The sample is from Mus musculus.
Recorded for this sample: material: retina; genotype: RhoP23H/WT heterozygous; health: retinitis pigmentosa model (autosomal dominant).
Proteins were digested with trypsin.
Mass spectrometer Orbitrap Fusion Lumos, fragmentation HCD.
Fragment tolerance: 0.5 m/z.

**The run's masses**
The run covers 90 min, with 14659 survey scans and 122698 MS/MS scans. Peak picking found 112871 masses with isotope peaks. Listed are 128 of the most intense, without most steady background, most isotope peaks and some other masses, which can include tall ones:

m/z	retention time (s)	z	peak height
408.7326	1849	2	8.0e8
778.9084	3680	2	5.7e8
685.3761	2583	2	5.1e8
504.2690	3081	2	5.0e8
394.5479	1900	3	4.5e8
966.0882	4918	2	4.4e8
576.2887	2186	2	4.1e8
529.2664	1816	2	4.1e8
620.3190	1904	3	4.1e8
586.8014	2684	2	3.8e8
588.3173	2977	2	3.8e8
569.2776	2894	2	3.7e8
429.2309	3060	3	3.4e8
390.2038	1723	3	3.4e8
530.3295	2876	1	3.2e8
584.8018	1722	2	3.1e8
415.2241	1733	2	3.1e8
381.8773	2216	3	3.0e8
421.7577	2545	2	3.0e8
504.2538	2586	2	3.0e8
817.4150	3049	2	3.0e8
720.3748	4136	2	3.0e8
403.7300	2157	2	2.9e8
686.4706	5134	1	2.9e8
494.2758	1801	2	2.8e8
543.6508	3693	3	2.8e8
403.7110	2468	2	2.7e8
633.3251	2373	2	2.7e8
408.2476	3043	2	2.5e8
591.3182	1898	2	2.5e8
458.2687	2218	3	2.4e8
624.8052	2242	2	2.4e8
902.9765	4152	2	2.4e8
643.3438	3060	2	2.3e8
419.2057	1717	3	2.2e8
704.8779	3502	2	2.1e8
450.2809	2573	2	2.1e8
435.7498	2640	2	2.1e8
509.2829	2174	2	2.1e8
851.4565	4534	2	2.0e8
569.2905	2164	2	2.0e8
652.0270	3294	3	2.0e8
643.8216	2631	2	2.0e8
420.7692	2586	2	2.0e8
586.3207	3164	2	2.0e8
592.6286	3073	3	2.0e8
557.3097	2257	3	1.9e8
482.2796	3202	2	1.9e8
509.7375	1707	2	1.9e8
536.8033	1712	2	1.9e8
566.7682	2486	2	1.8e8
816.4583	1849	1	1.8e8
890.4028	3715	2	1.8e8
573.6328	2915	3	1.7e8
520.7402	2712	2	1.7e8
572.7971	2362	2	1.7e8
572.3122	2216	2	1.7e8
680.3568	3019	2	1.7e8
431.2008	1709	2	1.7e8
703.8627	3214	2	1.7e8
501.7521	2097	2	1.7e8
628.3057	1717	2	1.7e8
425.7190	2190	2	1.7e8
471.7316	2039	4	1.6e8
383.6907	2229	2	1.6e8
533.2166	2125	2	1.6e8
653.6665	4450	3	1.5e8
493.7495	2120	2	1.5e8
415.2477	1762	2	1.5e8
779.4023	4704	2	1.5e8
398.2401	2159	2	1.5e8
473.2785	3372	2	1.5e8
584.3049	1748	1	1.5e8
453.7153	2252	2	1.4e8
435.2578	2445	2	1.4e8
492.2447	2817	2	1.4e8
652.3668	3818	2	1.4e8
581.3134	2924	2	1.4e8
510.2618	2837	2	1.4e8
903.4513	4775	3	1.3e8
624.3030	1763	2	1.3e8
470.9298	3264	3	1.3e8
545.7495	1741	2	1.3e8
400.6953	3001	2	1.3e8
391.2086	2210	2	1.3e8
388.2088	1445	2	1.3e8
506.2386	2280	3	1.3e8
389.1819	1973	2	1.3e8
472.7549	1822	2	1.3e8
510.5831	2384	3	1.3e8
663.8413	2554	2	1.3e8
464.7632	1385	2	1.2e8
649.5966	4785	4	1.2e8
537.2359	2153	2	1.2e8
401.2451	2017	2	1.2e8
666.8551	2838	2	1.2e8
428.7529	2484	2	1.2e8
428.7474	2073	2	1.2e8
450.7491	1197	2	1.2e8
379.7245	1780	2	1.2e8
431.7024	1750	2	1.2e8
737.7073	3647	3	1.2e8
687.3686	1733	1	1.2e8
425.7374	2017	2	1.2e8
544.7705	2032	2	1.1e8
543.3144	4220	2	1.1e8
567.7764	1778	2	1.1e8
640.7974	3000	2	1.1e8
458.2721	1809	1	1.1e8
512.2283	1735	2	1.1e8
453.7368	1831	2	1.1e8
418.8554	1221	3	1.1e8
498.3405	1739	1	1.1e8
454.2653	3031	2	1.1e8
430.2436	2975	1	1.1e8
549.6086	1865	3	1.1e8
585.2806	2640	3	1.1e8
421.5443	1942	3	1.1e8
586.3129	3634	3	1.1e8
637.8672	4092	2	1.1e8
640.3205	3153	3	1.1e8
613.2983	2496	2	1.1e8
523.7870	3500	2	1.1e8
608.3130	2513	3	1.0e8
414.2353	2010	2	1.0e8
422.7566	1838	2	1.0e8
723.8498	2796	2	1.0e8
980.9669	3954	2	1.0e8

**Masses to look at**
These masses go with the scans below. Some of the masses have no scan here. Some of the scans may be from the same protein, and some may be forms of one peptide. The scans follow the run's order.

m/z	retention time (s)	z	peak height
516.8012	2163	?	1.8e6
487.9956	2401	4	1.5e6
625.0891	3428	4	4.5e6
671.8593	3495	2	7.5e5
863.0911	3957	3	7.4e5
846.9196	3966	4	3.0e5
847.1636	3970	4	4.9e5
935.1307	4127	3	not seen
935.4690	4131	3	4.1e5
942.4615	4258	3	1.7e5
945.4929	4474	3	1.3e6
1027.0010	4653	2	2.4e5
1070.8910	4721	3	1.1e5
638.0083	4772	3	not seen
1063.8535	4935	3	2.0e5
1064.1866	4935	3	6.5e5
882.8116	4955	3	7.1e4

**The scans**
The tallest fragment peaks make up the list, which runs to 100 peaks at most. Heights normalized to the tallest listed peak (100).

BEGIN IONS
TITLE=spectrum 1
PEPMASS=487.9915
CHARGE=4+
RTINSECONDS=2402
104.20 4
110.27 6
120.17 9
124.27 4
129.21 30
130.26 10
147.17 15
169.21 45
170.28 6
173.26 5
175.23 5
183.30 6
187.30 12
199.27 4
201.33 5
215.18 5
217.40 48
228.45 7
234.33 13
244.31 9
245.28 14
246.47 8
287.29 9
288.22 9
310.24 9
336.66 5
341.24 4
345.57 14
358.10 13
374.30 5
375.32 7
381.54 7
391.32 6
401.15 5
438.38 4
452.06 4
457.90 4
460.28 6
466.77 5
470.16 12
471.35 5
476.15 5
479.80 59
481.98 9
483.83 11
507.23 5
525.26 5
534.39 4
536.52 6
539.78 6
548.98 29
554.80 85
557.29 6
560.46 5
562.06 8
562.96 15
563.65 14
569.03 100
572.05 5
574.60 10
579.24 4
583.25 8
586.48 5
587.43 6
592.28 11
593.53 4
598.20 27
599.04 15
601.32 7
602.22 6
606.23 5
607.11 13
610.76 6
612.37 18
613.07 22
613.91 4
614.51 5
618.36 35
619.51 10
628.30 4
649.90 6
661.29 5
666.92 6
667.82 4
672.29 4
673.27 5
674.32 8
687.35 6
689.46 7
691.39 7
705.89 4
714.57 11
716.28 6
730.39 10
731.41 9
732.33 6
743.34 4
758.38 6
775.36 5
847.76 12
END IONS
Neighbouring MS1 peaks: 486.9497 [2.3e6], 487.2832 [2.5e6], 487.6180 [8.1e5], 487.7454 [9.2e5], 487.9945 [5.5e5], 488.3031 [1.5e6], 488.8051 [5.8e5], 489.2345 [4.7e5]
Fragment assignments:
- imm M, 104.20
- y_1, 147.17
- b_4-H2O, 470.16
- precursor-H2O++++, 483.83
- b_5-H2O, 583.25
- b_5, 601.32
- y_10++, 618.36
Potential peptides:
1. EEQTLISMPYHVC(cam)TLK [high]

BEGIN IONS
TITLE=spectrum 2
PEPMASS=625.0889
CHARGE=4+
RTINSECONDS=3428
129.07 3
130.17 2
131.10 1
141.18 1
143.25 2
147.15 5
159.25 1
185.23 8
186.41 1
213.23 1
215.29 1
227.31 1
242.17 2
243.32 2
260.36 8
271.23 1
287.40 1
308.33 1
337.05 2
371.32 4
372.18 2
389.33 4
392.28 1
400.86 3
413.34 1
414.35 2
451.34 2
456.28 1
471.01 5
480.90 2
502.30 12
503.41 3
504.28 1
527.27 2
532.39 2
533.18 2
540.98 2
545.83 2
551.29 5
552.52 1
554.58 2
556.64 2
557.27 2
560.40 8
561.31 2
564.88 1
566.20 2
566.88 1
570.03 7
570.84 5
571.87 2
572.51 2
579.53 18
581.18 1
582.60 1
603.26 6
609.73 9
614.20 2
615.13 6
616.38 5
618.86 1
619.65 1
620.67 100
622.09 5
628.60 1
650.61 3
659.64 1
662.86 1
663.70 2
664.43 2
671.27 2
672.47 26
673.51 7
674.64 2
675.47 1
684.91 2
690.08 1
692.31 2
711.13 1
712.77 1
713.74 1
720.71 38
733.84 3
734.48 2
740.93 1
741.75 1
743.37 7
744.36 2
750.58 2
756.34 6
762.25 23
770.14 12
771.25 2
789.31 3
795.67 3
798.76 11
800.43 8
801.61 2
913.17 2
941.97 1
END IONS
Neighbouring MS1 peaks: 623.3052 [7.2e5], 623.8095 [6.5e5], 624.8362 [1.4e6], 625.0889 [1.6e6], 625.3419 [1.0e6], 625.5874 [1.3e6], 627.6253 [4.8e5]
Fragment assignments:
- y_1-H2O, 129.07
- y_1, 147.15
- a_2, 185.23
- y_2, 260.36
- y_3, 389.33
- y_4, 502.30
- y_4 isotope, 503.41
- b_16-H2O+++, 579.53
- precursor-H2O++++, 620.67
- y_6, 672.47
- y_6 isotope, 673.51
- b_12++, 720.71
- y_7, 743.37
- y_7 isotope, 744.36
- y_21+++, 762.25
- b_13++, 770.14
- b_14++, 798.76
- y_8, 800.43
- y_8 isotope, 801.61
Potential peptides:
1. IVSRPEELREDDVGTGAGLLEIK at M+1 [high]

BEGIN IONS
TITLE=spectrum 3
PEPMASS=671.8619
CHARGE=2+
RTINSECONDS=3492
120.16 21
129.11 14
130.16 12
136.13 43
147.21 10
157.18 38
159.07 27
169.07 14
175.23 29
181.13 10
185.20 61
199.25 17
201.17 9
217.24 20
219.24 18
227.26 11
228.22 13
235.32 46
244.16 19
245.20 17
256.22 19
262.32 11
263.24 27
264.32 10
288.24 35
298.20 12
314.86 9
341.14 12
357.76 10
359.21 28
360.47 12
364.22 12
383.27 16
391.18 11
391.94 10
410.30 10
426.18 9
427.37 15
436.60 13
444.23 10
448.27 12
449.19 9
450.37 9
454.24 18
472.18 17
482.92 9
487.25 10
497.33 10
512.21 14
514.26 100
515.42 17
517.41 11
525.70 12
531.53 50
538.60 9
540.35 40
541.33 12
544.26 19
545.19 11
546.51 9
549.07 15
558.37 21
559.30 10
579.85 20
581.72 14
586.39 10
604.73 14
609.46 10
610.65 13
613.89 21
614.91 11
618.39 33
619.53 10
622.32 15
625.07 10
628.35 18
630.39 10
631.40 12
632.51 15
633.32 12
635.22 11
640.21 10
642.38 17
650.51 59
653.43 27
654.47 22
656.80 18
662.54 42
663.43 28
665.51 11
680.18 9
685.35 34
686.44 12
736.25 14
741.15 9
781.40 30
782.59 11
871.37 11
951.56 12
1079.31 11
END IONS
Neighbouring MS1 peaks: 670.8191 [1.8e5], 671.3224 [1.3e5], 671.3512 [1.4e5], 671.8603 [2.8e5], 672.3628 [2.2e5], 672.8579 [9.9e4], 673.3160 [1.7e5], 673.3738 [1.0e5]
Fragment assignments:
- a_2, 157.18
- imm W, 159.07
- y_1, 175.23
- b_2, 185.20
- a_3, 228.22
- b_3, 256.22
- y_2, 288.24
- b_5-H2O, 454.24
- b_5, 472.18
- y_4, 514.26
- y_4 isotope, 515.42
- precursor-H2O++, 662.54
- y_5, 685.35
- y_5 isotope, 686.44
- y_6, 871.37
Potential peptides:
1. ALASEWK(carb)PEIR [high]

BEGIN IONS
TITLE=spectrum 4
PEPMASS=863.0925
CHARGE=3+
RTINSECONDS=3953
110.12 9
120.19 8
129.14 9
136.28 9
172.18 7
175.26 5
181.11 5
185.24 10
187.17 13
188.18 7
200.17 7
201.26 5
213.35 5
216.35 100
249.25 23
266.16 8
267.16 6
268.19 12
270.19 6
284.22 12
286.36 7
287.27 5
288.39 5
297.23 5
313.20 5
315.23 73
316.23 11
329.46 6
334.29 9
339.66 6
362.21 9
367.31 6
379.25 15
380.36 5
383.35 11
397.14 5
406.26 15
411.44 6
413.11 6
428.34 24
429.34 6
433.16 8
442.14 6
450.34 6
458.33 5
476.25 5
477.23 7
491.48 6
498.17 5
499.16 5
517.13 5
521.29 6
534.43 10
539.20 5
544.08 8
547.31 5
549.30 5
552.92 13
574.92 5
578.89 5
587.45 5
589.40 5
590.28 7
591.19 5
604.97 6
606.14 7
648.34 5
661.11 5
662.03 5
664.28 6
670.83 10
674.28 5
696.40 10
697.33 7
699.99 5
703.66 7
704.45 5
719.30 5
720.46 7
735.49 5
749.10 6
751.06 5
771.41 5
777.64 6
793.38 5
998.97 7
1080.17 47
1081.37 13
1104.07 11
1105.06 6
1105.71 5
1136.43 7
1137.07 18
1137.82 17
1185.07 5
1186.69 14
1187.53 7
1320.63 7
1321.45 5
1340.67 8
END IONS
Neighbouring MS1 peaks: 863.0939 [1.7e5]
Fragment assignments:
- imm H, 110.12
- y_1-H2O, 129.14
- imm Y, 136.28
- b_2, 216.35
- y_2, 284.22
- b_3-H2O, 297.23
- b_3, 315.23
- y_3-H2O, 379.25
- b_4, 428.34
- b_4 isotope, 429.34
- y_4, 534.43
- y_9++, 552.92
- y_12++, 696.40
- b_6, 720.46
- y_18++, 1080.17
- y_11, 1320.63
- y_11 isotope, 1321.45
Potential peptides:
1. TNVLYELAQYASEPSEQEHLHK at M+1 [moderate]
2. TNVLYELAQ(deam)YASEPSEQEHLHK [very low]
A deamidated peptide is hard to tell from a heavier isotope of the unmodified one.

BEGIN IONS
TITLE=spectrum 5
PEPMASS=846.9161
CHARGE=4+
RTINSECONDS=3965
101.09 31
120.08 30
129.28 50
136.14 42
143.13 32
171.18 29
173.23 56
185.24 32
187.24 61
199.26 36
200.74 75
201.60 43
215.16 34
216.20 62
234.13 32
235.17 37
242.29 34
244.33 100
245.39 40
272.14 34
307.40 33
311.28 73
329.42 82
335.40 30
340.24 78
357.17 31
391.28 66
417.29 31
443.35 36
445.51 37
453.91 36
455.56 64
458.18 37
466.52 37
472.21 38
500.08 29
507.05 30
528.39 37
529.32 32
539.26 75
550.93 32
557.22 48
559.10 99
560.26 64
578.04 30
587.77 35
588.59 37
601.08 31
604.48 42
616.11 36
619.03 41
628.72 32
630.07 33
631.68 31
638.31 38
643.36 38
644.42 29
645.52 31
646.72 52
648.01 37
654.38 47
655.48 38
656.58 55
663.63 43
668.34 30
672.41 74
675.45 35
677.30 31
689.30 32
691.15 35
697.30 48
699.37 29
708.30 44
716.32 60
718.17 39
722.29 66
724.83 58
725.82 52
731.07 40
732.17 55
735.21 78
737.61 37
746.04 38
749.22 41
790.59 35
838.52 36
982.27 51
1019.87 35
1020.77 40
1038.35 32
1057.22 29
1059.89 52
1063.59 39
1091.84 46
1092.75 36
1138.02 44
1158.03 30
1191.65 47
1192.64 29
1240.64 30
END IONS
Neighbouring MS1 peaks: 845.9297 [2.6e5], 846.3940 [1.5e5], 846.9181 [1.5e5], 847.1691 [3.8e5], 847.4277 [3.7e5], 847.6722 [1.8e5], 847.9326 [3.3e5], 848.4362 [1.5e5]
Fragment assignments:
- imm F, 120.08
- imm Y, 136.14
- a_2, 173.23
- y_2, 244.33
- y_3, 391.28
- y_4, 528.39
- y_16+++, 578.04
- b_6, 672.41
Potential peptides:
1. ISQIDDPHVGPAYIFGPDSNSGQVAQYHFPK [very high]

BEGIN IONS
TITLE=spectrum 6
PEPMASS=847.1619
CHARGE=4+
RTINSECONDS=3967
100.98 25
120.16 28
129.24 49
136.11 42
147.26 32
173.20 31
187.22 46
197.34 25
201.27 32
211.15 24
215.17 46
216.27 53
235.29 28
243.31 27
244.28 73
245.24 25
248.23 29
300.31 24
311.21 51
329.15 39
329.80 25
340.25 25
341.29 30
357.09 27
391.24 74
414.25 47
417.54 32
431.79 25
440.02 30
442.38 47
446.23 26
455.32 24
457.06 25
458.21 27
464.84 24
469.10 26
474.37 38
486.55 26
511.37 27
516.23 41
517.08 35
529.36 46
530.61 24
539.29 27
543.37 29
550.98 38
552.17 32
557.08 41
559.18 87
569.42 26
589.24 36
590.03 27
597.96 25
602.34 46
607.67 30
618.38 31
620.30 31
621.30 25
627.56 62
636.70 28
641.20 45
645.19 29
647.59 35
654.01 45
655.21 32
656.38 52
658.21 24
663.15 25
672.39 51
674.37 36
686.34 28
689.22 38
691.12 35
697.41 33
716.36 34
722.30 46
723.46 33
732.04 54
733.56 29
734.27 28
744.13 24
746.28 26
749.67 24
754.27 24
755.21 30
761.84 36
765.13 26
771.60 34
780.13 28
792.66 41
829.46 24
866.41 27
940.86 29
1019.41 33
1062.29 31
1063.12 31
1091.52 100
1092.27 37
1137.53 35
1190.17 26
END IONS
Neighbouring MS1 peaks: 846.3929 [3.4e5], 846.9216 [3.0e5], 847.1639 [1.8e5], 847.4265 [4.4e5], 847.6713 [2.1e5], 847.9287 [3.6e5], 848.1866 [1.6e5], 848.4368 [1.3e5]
Fragment assignments:
- imm F, 120.16
- imm Y, 136.11
- y_1, 147.26
- a_2, 173.20
- b_2, 201.27
- y_2, 244.28
- b_3, 329.15
- y_3, 391.24
- b_4, 442.38
- y_4-NH3, 511.37
- b_5-H2O, 539.29
- b_6, 672.39
- b_13++, 697.41
- y_16++, 866.41
- y_30+++, 1091.52
Potential peptides:
1. ISQIDDPHVGPAYIFGPDSNSGQVAQYHFPK at M+1 [low]
2. ISQIDDPHVGPAYIFGPDSNSGQVAQ(deam)YHFPK [very low]
3. ISQIDDPHVGPAYIFGPDSN(deam)SGQVAQYHFPK [very low]
4. ISQIDDPHVGPAYIFGPDSNSGQ(deam)VAQYHFPK [very low]

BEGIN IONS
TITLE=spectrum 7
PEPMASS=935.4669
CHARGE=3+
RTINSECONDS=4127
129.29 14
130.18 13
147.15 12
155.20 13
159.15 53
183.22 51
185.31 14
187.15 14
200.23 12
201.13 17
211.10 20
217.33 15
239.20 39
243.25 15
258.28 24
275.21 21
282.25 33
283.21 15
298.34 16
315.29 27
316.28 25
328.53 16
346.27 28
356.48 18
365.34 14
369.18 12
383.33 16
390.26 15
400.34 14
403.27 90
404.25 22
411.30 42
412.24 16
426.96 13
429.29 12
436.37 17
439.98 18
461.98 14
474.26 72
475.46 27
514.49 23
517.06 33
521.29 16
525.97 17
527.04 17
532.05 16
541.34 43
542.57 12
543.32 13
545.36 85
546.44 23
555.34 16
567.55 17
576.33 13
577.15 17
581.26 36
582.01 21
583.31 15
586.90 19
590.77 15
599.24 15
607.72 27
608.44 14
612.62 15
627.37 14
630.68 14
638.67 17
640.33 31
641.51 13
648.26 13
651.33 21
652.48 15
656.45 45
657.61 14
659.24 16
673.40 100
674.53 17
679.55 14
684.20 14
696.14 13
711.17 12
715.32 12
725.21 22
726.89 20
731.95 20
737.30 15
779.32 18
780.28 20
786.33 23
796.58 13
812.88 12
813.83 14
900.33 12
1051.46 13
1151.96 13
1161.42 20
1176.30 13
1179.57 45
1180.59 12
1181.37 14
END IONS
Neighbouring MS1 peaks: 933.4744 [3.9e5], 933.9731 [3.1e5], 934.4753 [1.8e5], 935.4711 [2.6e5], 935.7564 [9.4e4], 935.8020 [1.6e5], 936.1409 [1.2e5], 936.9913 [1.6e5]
Fragment assignments:
- y_1, 147.15
- imm W, 159.15
- b_2, 239.20
- y_2, 275.21
- y_3, 346.27
- b_6++, 390.26
- y_4, 403.27
- y_4 isotope, 404.25
- b_7++, 439.98
- y_5, 474.26
- b_9++, 525.97
- y_6, 545.36
- y_6 isotope, 546.44
- b_5, 651.33
- y_7, 673.40
- y_7 isotope, 674.53
- b_6, 779.32
- y_15++, 812.88
- b_10, 1179.57
- b_10 isotope, 1180.59
Potential peptides:
1. THPEWQVATEPIAEWQNIQAAGAQK at M+1 [high]

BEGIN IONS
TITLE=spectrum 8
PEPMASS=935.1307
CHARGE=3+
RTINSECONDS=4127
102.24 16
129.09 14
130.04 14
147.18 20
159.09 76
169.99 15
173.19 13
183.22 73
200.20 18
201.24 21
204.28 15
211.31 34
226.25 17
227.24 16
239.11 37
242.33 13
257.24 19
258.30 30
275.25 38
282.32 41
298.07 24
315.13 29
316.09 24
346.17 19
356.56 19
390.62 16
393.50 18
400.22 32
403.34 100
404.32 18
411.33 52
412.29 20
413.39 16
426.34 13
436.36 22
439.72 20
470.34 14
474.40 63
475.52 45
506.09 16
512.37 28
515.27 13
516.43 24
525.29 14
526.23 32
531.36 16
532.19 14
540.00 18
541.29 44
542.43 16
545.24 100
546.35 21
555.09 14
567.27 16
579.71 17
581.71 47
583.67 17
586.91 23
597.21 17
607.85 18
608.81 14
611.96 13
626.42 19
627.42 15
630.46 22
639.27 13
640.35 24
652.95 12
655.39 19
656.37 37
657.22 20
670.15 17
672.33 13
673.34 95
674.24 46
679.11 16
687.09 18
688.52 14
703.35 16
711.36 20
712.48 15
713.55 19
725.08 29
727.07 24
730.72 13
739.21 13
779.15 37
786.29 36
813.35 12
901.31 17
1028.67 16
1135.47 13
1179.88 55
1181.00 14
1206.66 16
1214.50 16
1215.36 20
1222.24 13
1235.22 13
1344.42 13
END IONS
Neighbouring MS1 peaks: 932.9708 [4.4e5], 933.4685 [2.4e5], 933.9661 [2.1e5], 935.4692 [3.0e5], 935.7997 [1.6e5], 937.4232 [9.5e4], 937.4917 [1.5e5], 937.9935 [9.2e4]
Fragment assignments:
- y_1-NH3, 130.04
- y_1, 147.18
- imm W, 159.09
- a_2, 211.31
- b_2, 239.11
- y_2, 275.25
- y_3, 346.17
- y_4, 403.34
- y_4 isotope, 404.32
- b_7++, 439.72
- y_5, 474.40
- b_9++, 526.23
- y_6, 545.24
- y_6 isotope, 546.35
- y_7-H2O, 655.39
- y_12++, 672.33
- y_7, 673.34
- y_7 isotope, 674.24
- b_6, 779.15
- y_8, 786.29
- y_10, 1028.67
- y_11, 1214.50
Potential peptides:
1. THPEWQVATEPIAEWQNIQAAGAQK [very high]

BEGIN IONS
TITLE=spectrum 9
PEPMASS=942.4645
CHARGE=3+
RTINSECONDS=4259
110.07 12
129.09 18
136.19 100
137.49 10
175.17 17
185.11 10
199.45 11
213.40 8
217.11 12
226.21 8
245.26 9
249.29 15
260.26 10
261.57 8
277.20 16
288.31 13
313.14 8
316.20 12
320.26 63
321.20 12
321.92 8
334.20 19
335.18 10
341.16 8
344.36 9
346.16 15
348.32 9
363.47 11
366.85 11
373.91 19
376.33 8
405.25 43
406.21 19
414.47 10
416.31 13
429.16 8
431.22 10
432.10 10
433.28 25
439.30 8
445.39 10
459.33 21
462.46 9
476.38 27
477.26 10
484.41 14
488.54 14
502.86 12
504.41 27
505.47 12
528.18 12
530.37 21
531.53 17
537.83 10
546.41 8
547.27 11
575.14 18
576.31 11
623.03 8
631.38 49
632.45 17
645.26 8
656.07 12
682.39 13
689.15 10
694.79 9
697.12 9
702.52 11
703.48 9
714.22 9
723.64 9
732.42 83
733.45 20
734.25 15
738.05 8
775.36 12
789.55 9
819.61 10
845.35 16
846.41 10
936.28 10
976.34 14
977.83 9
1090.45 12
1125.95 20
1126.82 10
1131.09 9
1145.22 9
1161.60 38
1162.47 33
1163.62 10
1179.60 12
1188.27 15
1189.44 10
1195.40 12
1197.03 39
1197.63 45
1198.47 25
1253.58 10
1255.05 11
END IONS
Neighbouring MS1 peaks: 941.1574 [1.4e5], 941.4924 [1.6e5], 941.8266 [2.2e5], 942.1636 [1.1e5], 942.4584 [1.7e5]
Fragment assignments:
- imm H, 110.07
- a_2, 129.09
- imm Y, 136.19
- y_1, 175.17
- y_2, 288.31
- b_3, 320.26
- y_6++, 366.85
- a_4, 405.25
- y_3, 416.31
- b_4, 433.28
- b_5, 504.41
- b_5 isotope, 505.47
- y_4, 530.37
- y_5, 631.38
- y_5 isotope, 632.45
- b_7-NH3, 645.26
- y_6, 732.42
- y_6 isotope, 733.45
- b_15++, 819.61
- y_20++, 1161.60
- y_21++, 1197.03
- y_22++, 1253.58
Potential peptides:
1. VGYLAASQ(deam)C(cam)FHEGTDVIMLTTNQIR [low]
2. VGYLAASQC(cam)FHEGTDVIMLTTNQIR at M+1 [very low]
A deamidated peptide is hard to tell from a heavier isotope of the unmodified one.

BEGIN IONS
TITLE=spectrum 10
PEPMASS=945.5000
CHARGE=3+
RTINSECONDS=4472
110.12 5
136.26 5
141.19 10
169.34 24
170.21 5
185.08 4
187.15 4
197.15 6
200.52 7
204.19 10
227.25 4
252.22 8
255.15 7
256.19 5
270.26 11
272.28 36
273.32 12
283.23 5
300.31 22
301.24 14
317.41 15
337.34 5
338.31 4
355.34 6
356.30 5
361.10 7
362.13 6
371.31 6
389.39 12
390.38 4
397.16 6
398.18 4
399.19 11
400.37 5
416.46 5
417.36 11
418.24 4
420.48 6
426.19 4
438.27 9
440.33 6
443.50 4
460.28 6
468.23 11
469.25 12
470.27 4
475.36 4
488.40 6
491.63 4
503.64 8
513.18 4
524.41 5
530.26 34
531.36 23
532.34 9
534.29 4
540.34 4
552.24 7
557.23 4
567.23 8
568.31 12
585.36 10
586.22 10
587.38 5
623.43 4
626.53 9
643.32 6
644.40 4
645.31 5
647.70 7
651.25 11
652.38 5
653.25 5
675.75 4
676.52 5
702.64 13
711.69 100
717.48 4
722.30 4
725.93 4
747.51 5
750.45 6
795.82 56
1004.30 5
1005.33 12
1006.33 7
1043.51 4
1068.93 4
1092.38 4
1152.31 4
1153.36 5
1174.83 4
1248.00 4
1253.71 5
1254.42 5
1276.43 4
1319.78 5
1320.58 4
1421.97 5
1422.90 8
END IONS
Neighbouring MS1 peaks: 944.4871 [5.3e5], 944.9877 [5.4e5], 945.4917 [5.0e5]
Fragment assignments: no assignments
Potential peptides: unassigned

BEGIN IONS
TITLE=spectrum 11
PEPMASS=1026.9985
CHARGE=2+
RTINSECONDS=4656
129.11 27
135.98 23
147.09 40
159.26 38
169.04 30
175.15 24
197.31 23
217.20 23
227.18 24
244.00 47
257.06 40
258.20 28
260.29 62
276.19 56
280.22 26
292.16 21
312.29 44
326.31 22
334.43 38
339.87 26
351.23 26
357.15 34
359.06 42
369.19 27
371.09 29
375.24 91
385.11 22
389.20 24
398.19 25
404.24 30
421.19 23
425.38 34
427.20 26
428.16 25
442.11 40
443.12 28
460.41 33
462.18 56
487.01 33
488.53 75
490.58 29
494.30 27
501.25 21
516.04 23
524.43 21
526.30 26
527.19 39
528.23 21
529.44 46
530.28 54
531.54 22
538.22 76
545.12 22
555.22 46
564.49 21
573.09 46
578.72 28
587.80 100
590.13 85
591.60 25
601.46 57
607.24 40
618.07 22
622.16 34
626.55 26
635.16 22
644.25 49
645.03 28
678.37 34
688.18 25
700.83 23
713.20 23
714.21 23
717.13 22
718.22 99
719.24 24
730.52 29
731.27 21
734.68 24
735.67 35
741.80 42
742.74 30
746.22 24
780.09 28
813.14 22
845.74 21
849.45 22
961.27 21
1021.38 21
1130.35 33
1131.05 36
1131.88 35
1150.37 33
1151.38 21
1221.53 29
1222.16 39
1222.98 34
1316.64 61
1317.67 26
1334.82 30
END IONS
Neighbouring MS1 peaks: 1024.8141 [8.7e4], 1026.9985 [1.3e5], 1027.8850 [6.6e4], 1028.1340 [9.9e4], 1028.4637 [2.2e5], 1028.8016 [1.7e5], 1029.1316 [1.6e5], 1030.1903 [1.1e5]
Fragment assignments:
- y_1-H2O, 129.11
- imm Y, 135.98
- y_1, 147.09
- a_2, 159.26
- b_2-H2O, 169.04
- y_2, 260.29
- y_3, 375.24
- b_4, 462.18
- y_4, 488.53
- b_5, 590.13
- y_5, 601.46
- b_6, 718.22
- b_6 isotope, 719.24
- y_6, 730.52
- y_8, 1021.38
- y_9, 1150.37
- y_9 isotope, 1151.38
- y_10, 1221.53
- y_11, 1334.82
Potential peptides:
1. DAM(ox)QQQLAEYQELLDIK at M+1 [moderate]
2. DAM(ox)QQQ(deam)LAEYQELLDIK [very low]

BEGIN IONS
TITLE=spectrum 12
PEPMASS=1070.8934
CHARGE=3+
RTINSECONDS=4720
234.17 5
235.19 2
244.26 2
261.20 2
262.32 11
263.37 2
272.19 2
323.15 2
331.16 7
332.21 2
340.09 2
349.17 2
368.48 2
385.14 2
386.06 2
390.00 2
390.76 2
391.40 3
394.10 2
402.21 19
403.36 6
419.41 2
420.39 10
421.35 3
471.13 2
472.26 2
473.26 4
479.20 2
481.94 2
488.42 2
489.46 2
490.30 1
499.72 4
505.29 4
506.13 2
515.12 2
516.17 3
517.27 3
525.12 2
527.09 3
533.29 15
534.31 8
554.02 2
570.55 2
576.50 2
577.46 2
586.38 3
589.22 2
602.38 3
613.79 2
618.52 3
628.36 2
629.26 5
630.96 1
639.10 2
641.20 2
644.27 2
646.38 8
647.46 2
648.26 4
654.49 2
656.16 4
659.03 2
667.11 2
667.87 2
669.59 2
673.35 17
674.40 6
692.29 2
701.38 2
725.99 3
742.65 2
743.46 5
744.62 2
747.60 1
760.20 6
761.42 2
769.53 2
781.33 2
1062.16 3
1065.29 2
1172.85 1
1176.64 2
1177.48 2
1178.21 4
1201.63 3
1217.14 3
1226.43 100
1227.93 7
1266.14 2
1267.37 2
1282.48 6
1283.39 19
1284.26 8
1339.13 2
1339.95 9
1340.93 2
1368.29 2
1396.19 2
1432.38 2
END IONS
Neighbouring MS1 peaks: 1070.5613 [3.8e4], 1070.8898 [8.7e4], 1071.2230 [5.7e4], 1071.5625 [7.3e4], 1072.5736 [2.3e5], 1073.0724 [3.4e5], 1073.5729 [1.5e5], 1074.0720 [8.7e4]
Fragment assignments:
- a_2, 234.17
- b_2, 262.32
- b_3-H2O, 331.16
- b_3, 349.17
- b_4-H2O, 402.21
- b_4-H2O isotope, 403.36
- b_4 or b_8-H2O++, 420.39
- y_4, 505.29
- b_5, 533.29
- b_6-H2O, 628.36
- b_6, 646.38
- b_6 isotope, 647.46
- y_6, 673.35
- y_6 isotope, 674.40
- b_7-NH3, 743.46
- b_7-NH3 isotope, 744.62
Potential peptides:
1. NFSAIINPPQAC(cam)ILAIGASEDKLIPADNEK at M+1 [very low]
2. NFSAIINPPQAC(cam)ILAIGASEDKLIPADN(deam)EK [very low]
3. NFSAIINPPQ(deam)AC(cam)ILAIGASEDKLIPADNEK [very low]

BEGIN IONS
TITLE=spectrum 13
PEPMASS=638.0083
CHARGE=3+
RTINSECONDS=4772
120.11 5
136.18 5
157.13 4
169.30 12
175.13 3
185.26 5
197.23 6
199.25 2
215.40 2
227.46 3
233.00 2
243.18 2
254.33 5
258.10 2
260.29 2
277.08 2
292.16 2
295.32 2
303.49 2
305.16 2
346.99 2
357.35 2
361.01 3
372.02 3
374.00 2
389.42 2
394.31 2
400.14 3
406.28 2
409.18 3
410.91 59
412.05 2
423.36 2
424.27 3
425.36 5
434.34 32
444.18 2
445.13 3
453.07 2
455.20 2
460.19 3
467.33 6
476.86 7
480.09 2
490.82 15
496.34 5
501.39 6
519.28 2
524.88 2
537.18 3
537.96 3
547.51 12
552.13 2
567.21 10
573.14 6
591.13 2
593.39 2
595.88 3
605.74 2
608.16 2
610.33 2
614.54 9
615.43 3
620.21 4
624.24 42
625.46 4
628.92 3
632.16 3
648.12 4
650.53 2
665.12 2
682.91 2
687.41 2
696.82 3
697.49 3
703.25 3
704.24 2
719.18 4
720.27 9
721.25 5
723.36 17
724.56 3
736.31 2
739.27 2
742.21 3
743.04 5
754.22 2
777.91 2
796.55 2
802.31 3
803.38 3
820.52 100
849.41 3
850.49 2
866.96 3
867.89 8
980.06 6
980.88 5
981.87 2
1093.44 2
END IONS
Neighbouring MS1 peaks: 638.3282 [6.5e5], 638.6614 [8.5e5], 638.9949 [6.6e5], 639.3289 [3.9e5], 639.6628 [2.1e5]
Fragment assignments:
- y_1-H2O, 157.13
- y_1, 175.13
- y_3, 409.18
- b_9++, 434.34
- b_11++, 547.51
- y_5, 593.39
- b_17++, 820.52
Potential peptides:
1. (pyro)-QPSAASQQSLLPAGLAHPR [low]
2. RISAKDALAHPYLDEGR [very low]
More than one peptide fits the precursor and some of the fragments.

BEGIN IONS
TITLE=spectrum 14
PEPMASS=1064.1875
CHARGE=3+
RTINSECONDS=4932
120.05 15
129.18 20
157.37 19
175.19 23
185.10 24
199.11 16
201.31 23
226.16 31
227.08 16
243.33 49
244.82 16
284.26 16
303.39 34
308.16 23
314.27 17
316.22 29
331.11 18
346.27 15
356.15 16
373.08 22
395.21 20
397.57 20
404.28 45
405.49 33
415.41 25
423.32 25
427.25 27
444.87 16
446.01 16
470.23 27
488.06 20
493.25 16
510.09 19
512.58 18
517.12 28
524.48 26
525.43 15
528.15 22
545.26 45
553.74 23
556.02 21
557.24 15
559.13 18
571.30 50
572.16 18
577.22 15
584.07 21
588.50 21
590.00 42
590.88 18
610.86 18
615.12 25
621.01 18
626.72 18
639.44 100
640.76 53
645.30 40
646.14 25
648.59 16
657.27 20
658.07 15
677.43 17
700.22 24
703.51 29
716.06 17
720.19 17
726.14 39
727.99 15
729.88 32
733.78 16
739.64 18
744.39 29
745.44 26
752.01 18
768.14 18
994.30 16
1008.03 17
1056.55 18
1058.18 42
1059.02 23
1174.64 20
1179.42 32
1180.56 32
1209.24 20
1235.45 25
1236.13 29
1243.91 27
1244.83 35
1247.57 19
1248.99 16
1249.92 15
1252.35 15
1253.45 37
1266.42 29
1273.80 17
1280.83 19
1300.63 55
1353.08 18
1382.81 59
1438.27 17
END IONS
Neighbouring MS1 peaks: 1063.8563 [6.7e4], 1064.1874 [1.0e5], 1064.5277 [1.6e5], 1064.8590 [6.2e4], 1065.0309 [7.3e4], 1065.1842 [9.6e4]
Fragment assignments:
- imm F, 120.05
- y_1, 175.19
- b_2, 185.10
- y_2, 303.39
- y_3, 404.28
- b_4, 427.25
- y_4, 517.12
- y_5, 645.30
- y_11++, 677.43
- b_6, 703.51
- y_6, 744.39
- precursor-H2O+++, 1058.18
- y_19++, 1179.42
- y_20++, 1243.91
- y_10, 1266.42
- y_21++, 1300.63
Potential peptides:
1. LANQYLEC(cam)LVLDKFESYDDEVQLTQR at M+1 [high]

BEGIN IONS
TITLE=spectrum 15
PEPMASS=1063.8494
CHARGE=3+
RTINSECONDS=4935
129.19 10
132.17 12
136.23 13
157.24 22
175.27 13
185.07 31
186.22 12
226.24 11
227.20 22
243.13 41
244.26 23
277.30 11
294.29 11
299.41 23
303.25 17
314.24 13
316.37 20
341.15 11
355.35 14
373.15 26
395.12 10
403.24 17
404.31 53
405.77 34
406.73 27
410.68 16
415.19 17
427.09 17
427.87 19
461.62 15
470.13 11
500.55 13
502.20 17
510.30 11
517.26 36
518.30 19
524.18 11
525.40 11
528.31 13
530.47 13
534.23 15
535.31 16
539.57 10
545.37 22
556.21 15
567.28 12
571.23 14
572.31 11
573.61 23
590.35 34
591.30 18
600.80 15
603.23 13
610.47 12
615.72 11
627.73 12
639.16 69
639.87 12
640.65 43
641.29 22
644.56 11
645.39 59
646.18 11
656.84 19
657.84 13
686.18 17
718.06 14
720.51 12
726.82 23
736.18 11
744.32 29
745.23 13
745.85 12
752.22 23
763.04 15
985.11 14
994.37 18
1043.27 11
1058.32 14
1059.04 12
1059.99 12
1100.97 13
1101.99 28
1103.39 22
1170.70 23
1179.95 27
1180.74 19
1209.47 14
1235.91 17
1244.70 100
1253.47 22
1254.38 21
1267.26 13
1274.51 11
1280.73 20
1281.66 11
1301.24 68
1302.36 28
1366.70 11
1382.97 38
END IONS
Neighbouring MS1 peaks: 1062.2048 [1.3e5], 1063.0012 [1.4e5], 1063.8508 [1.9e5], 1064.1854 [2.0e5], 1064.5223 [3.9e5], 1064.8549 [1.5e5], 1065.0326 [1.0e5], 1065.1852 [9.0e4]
Fragment assignments:
- imm Y, 136.23
- a_2 or y_1-H2O, 157.24
- y_1, 175.27
- b_2, 185.07
- y_2, 303.25
- y_3, 404.31
- y_4, 517.26
- b_5, 590.35
- y_5, 645.39
- y_6, 744.32
- y_6 isotope, 745.23
- y_17++, 1043.27
- y_9, 1103.39
- y_19++, 1179.95
Potential peptides:
1. LANQYLEC(cam)LVLDKFESYDDEVQLTQR [very high]

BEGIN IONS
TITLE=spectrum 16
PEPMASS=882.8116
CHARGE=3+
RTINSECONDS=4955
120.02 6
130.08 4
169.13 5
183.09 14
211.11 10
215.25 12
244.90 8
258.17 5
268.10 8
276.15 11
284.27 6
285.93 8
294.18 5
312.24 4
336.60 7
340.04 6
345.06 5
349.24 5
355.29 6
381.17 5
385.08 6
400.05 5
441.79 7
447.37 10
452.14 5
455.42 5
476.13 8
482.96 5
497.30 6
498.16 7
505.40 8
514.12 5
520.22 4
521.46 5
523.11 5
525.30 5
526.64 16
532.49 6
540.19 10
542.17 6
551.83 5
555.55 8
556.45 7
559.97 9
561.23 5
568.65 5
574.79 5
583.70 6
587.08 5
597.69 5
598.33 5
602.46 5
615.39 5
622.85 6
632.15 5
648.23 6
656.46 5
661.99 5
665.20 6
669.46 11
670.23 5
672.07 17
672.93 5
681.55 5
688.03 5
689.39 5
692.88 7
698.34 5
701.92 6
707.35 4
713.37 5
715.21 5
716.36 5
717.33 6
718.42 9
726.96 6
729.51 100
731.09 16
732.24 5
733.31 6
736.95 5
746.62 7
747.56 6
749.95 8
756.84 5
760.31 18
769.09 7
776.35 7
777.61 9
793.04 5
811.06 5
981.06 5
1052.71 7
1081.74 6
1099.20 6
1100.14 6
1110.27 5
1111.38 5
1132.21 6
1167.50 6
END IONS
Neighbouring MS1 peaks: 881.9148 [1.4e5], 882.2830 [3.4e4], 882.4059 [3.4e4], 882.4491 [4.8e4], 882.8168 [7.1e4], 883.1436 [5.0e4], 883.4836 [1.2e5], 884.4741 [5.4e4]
Fragment assignments:
- y_2, 276.15
- b_4, 447.37
- y_10++, 526.64
- b_6, 689.39
- y_7, 729.51
- b_7, 760.31
- y_10, 1052.71
Potential peptides:
1. YGPEIEAPGLAPLTQGPLLGPEAVTR [high]

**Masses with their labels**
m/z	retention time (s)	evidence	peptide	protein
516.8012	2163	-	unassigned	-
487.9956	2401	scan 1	EEQTLISMPYHVC(cam)TLK	Sec63
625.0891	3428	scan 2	IVSRPEELREDDVGTGAGLLEIK at M+1	Cct3
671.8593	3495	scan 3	ALASEWK(carb)PEIR	Ncam1
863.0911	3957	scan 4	TNVLYELAQYASEPSEQEHLHK at M+1 (uncertain)	Por
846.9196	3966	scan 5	ISQIDDPHVGPAYIFGPDSNSGQVAQYHFPK	Col18a1
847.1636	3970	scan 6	ISQIDDPHVGPAYIFGPDSNSGQVAQYHFPK at M+1 (only a guess)	Col18a1, if the peptide is right
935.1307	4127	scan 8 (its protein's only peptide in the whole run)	THPEWQVATEPIAEWQNIQAAGAQK	Dguok (rests on one peptide)
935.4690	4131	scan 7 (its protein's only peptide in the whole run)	THPEWQVATEPIAEWQNIQAAGAQK at M+1	Dguok (rests on one peptide)
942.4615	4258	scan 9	VGYLAASQ(deam)C(cam)FHEGTDVIMLTTNQIR (uncertain)	Ap3d1, if the peptide is right
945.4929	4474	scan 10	unassigned	-
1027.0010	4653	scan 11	DAM(ox)QQQLAEYQELLDIK at M+1 (modification uncertain)	Lmnb2
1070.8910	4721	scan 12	NFSAIINPPQAC(cam)ILAIGASEDKLIPADNEK at M+1 (only a guess)	Dlat, if the peptide is right
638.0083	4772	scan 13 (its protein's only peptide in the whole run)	(pyro)-QPSAASQQSLLPAGLAHPR (only a guess)	Slc9a3, if the peptide is right (rests on one peptide)
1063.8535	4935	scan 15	LANQYLEC(cam)LVLDKFESYDDEVQLTQR	Abca4
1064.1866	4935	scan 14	LANQYLEC(cam)LVLDKFESYDDEVQLTQR at M+1	Abca4
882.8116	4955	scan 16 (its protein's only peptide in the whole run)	YGPEIEAPGLAPLTQGPLLGPEAVTR	Elfn1 (rests on one peptide)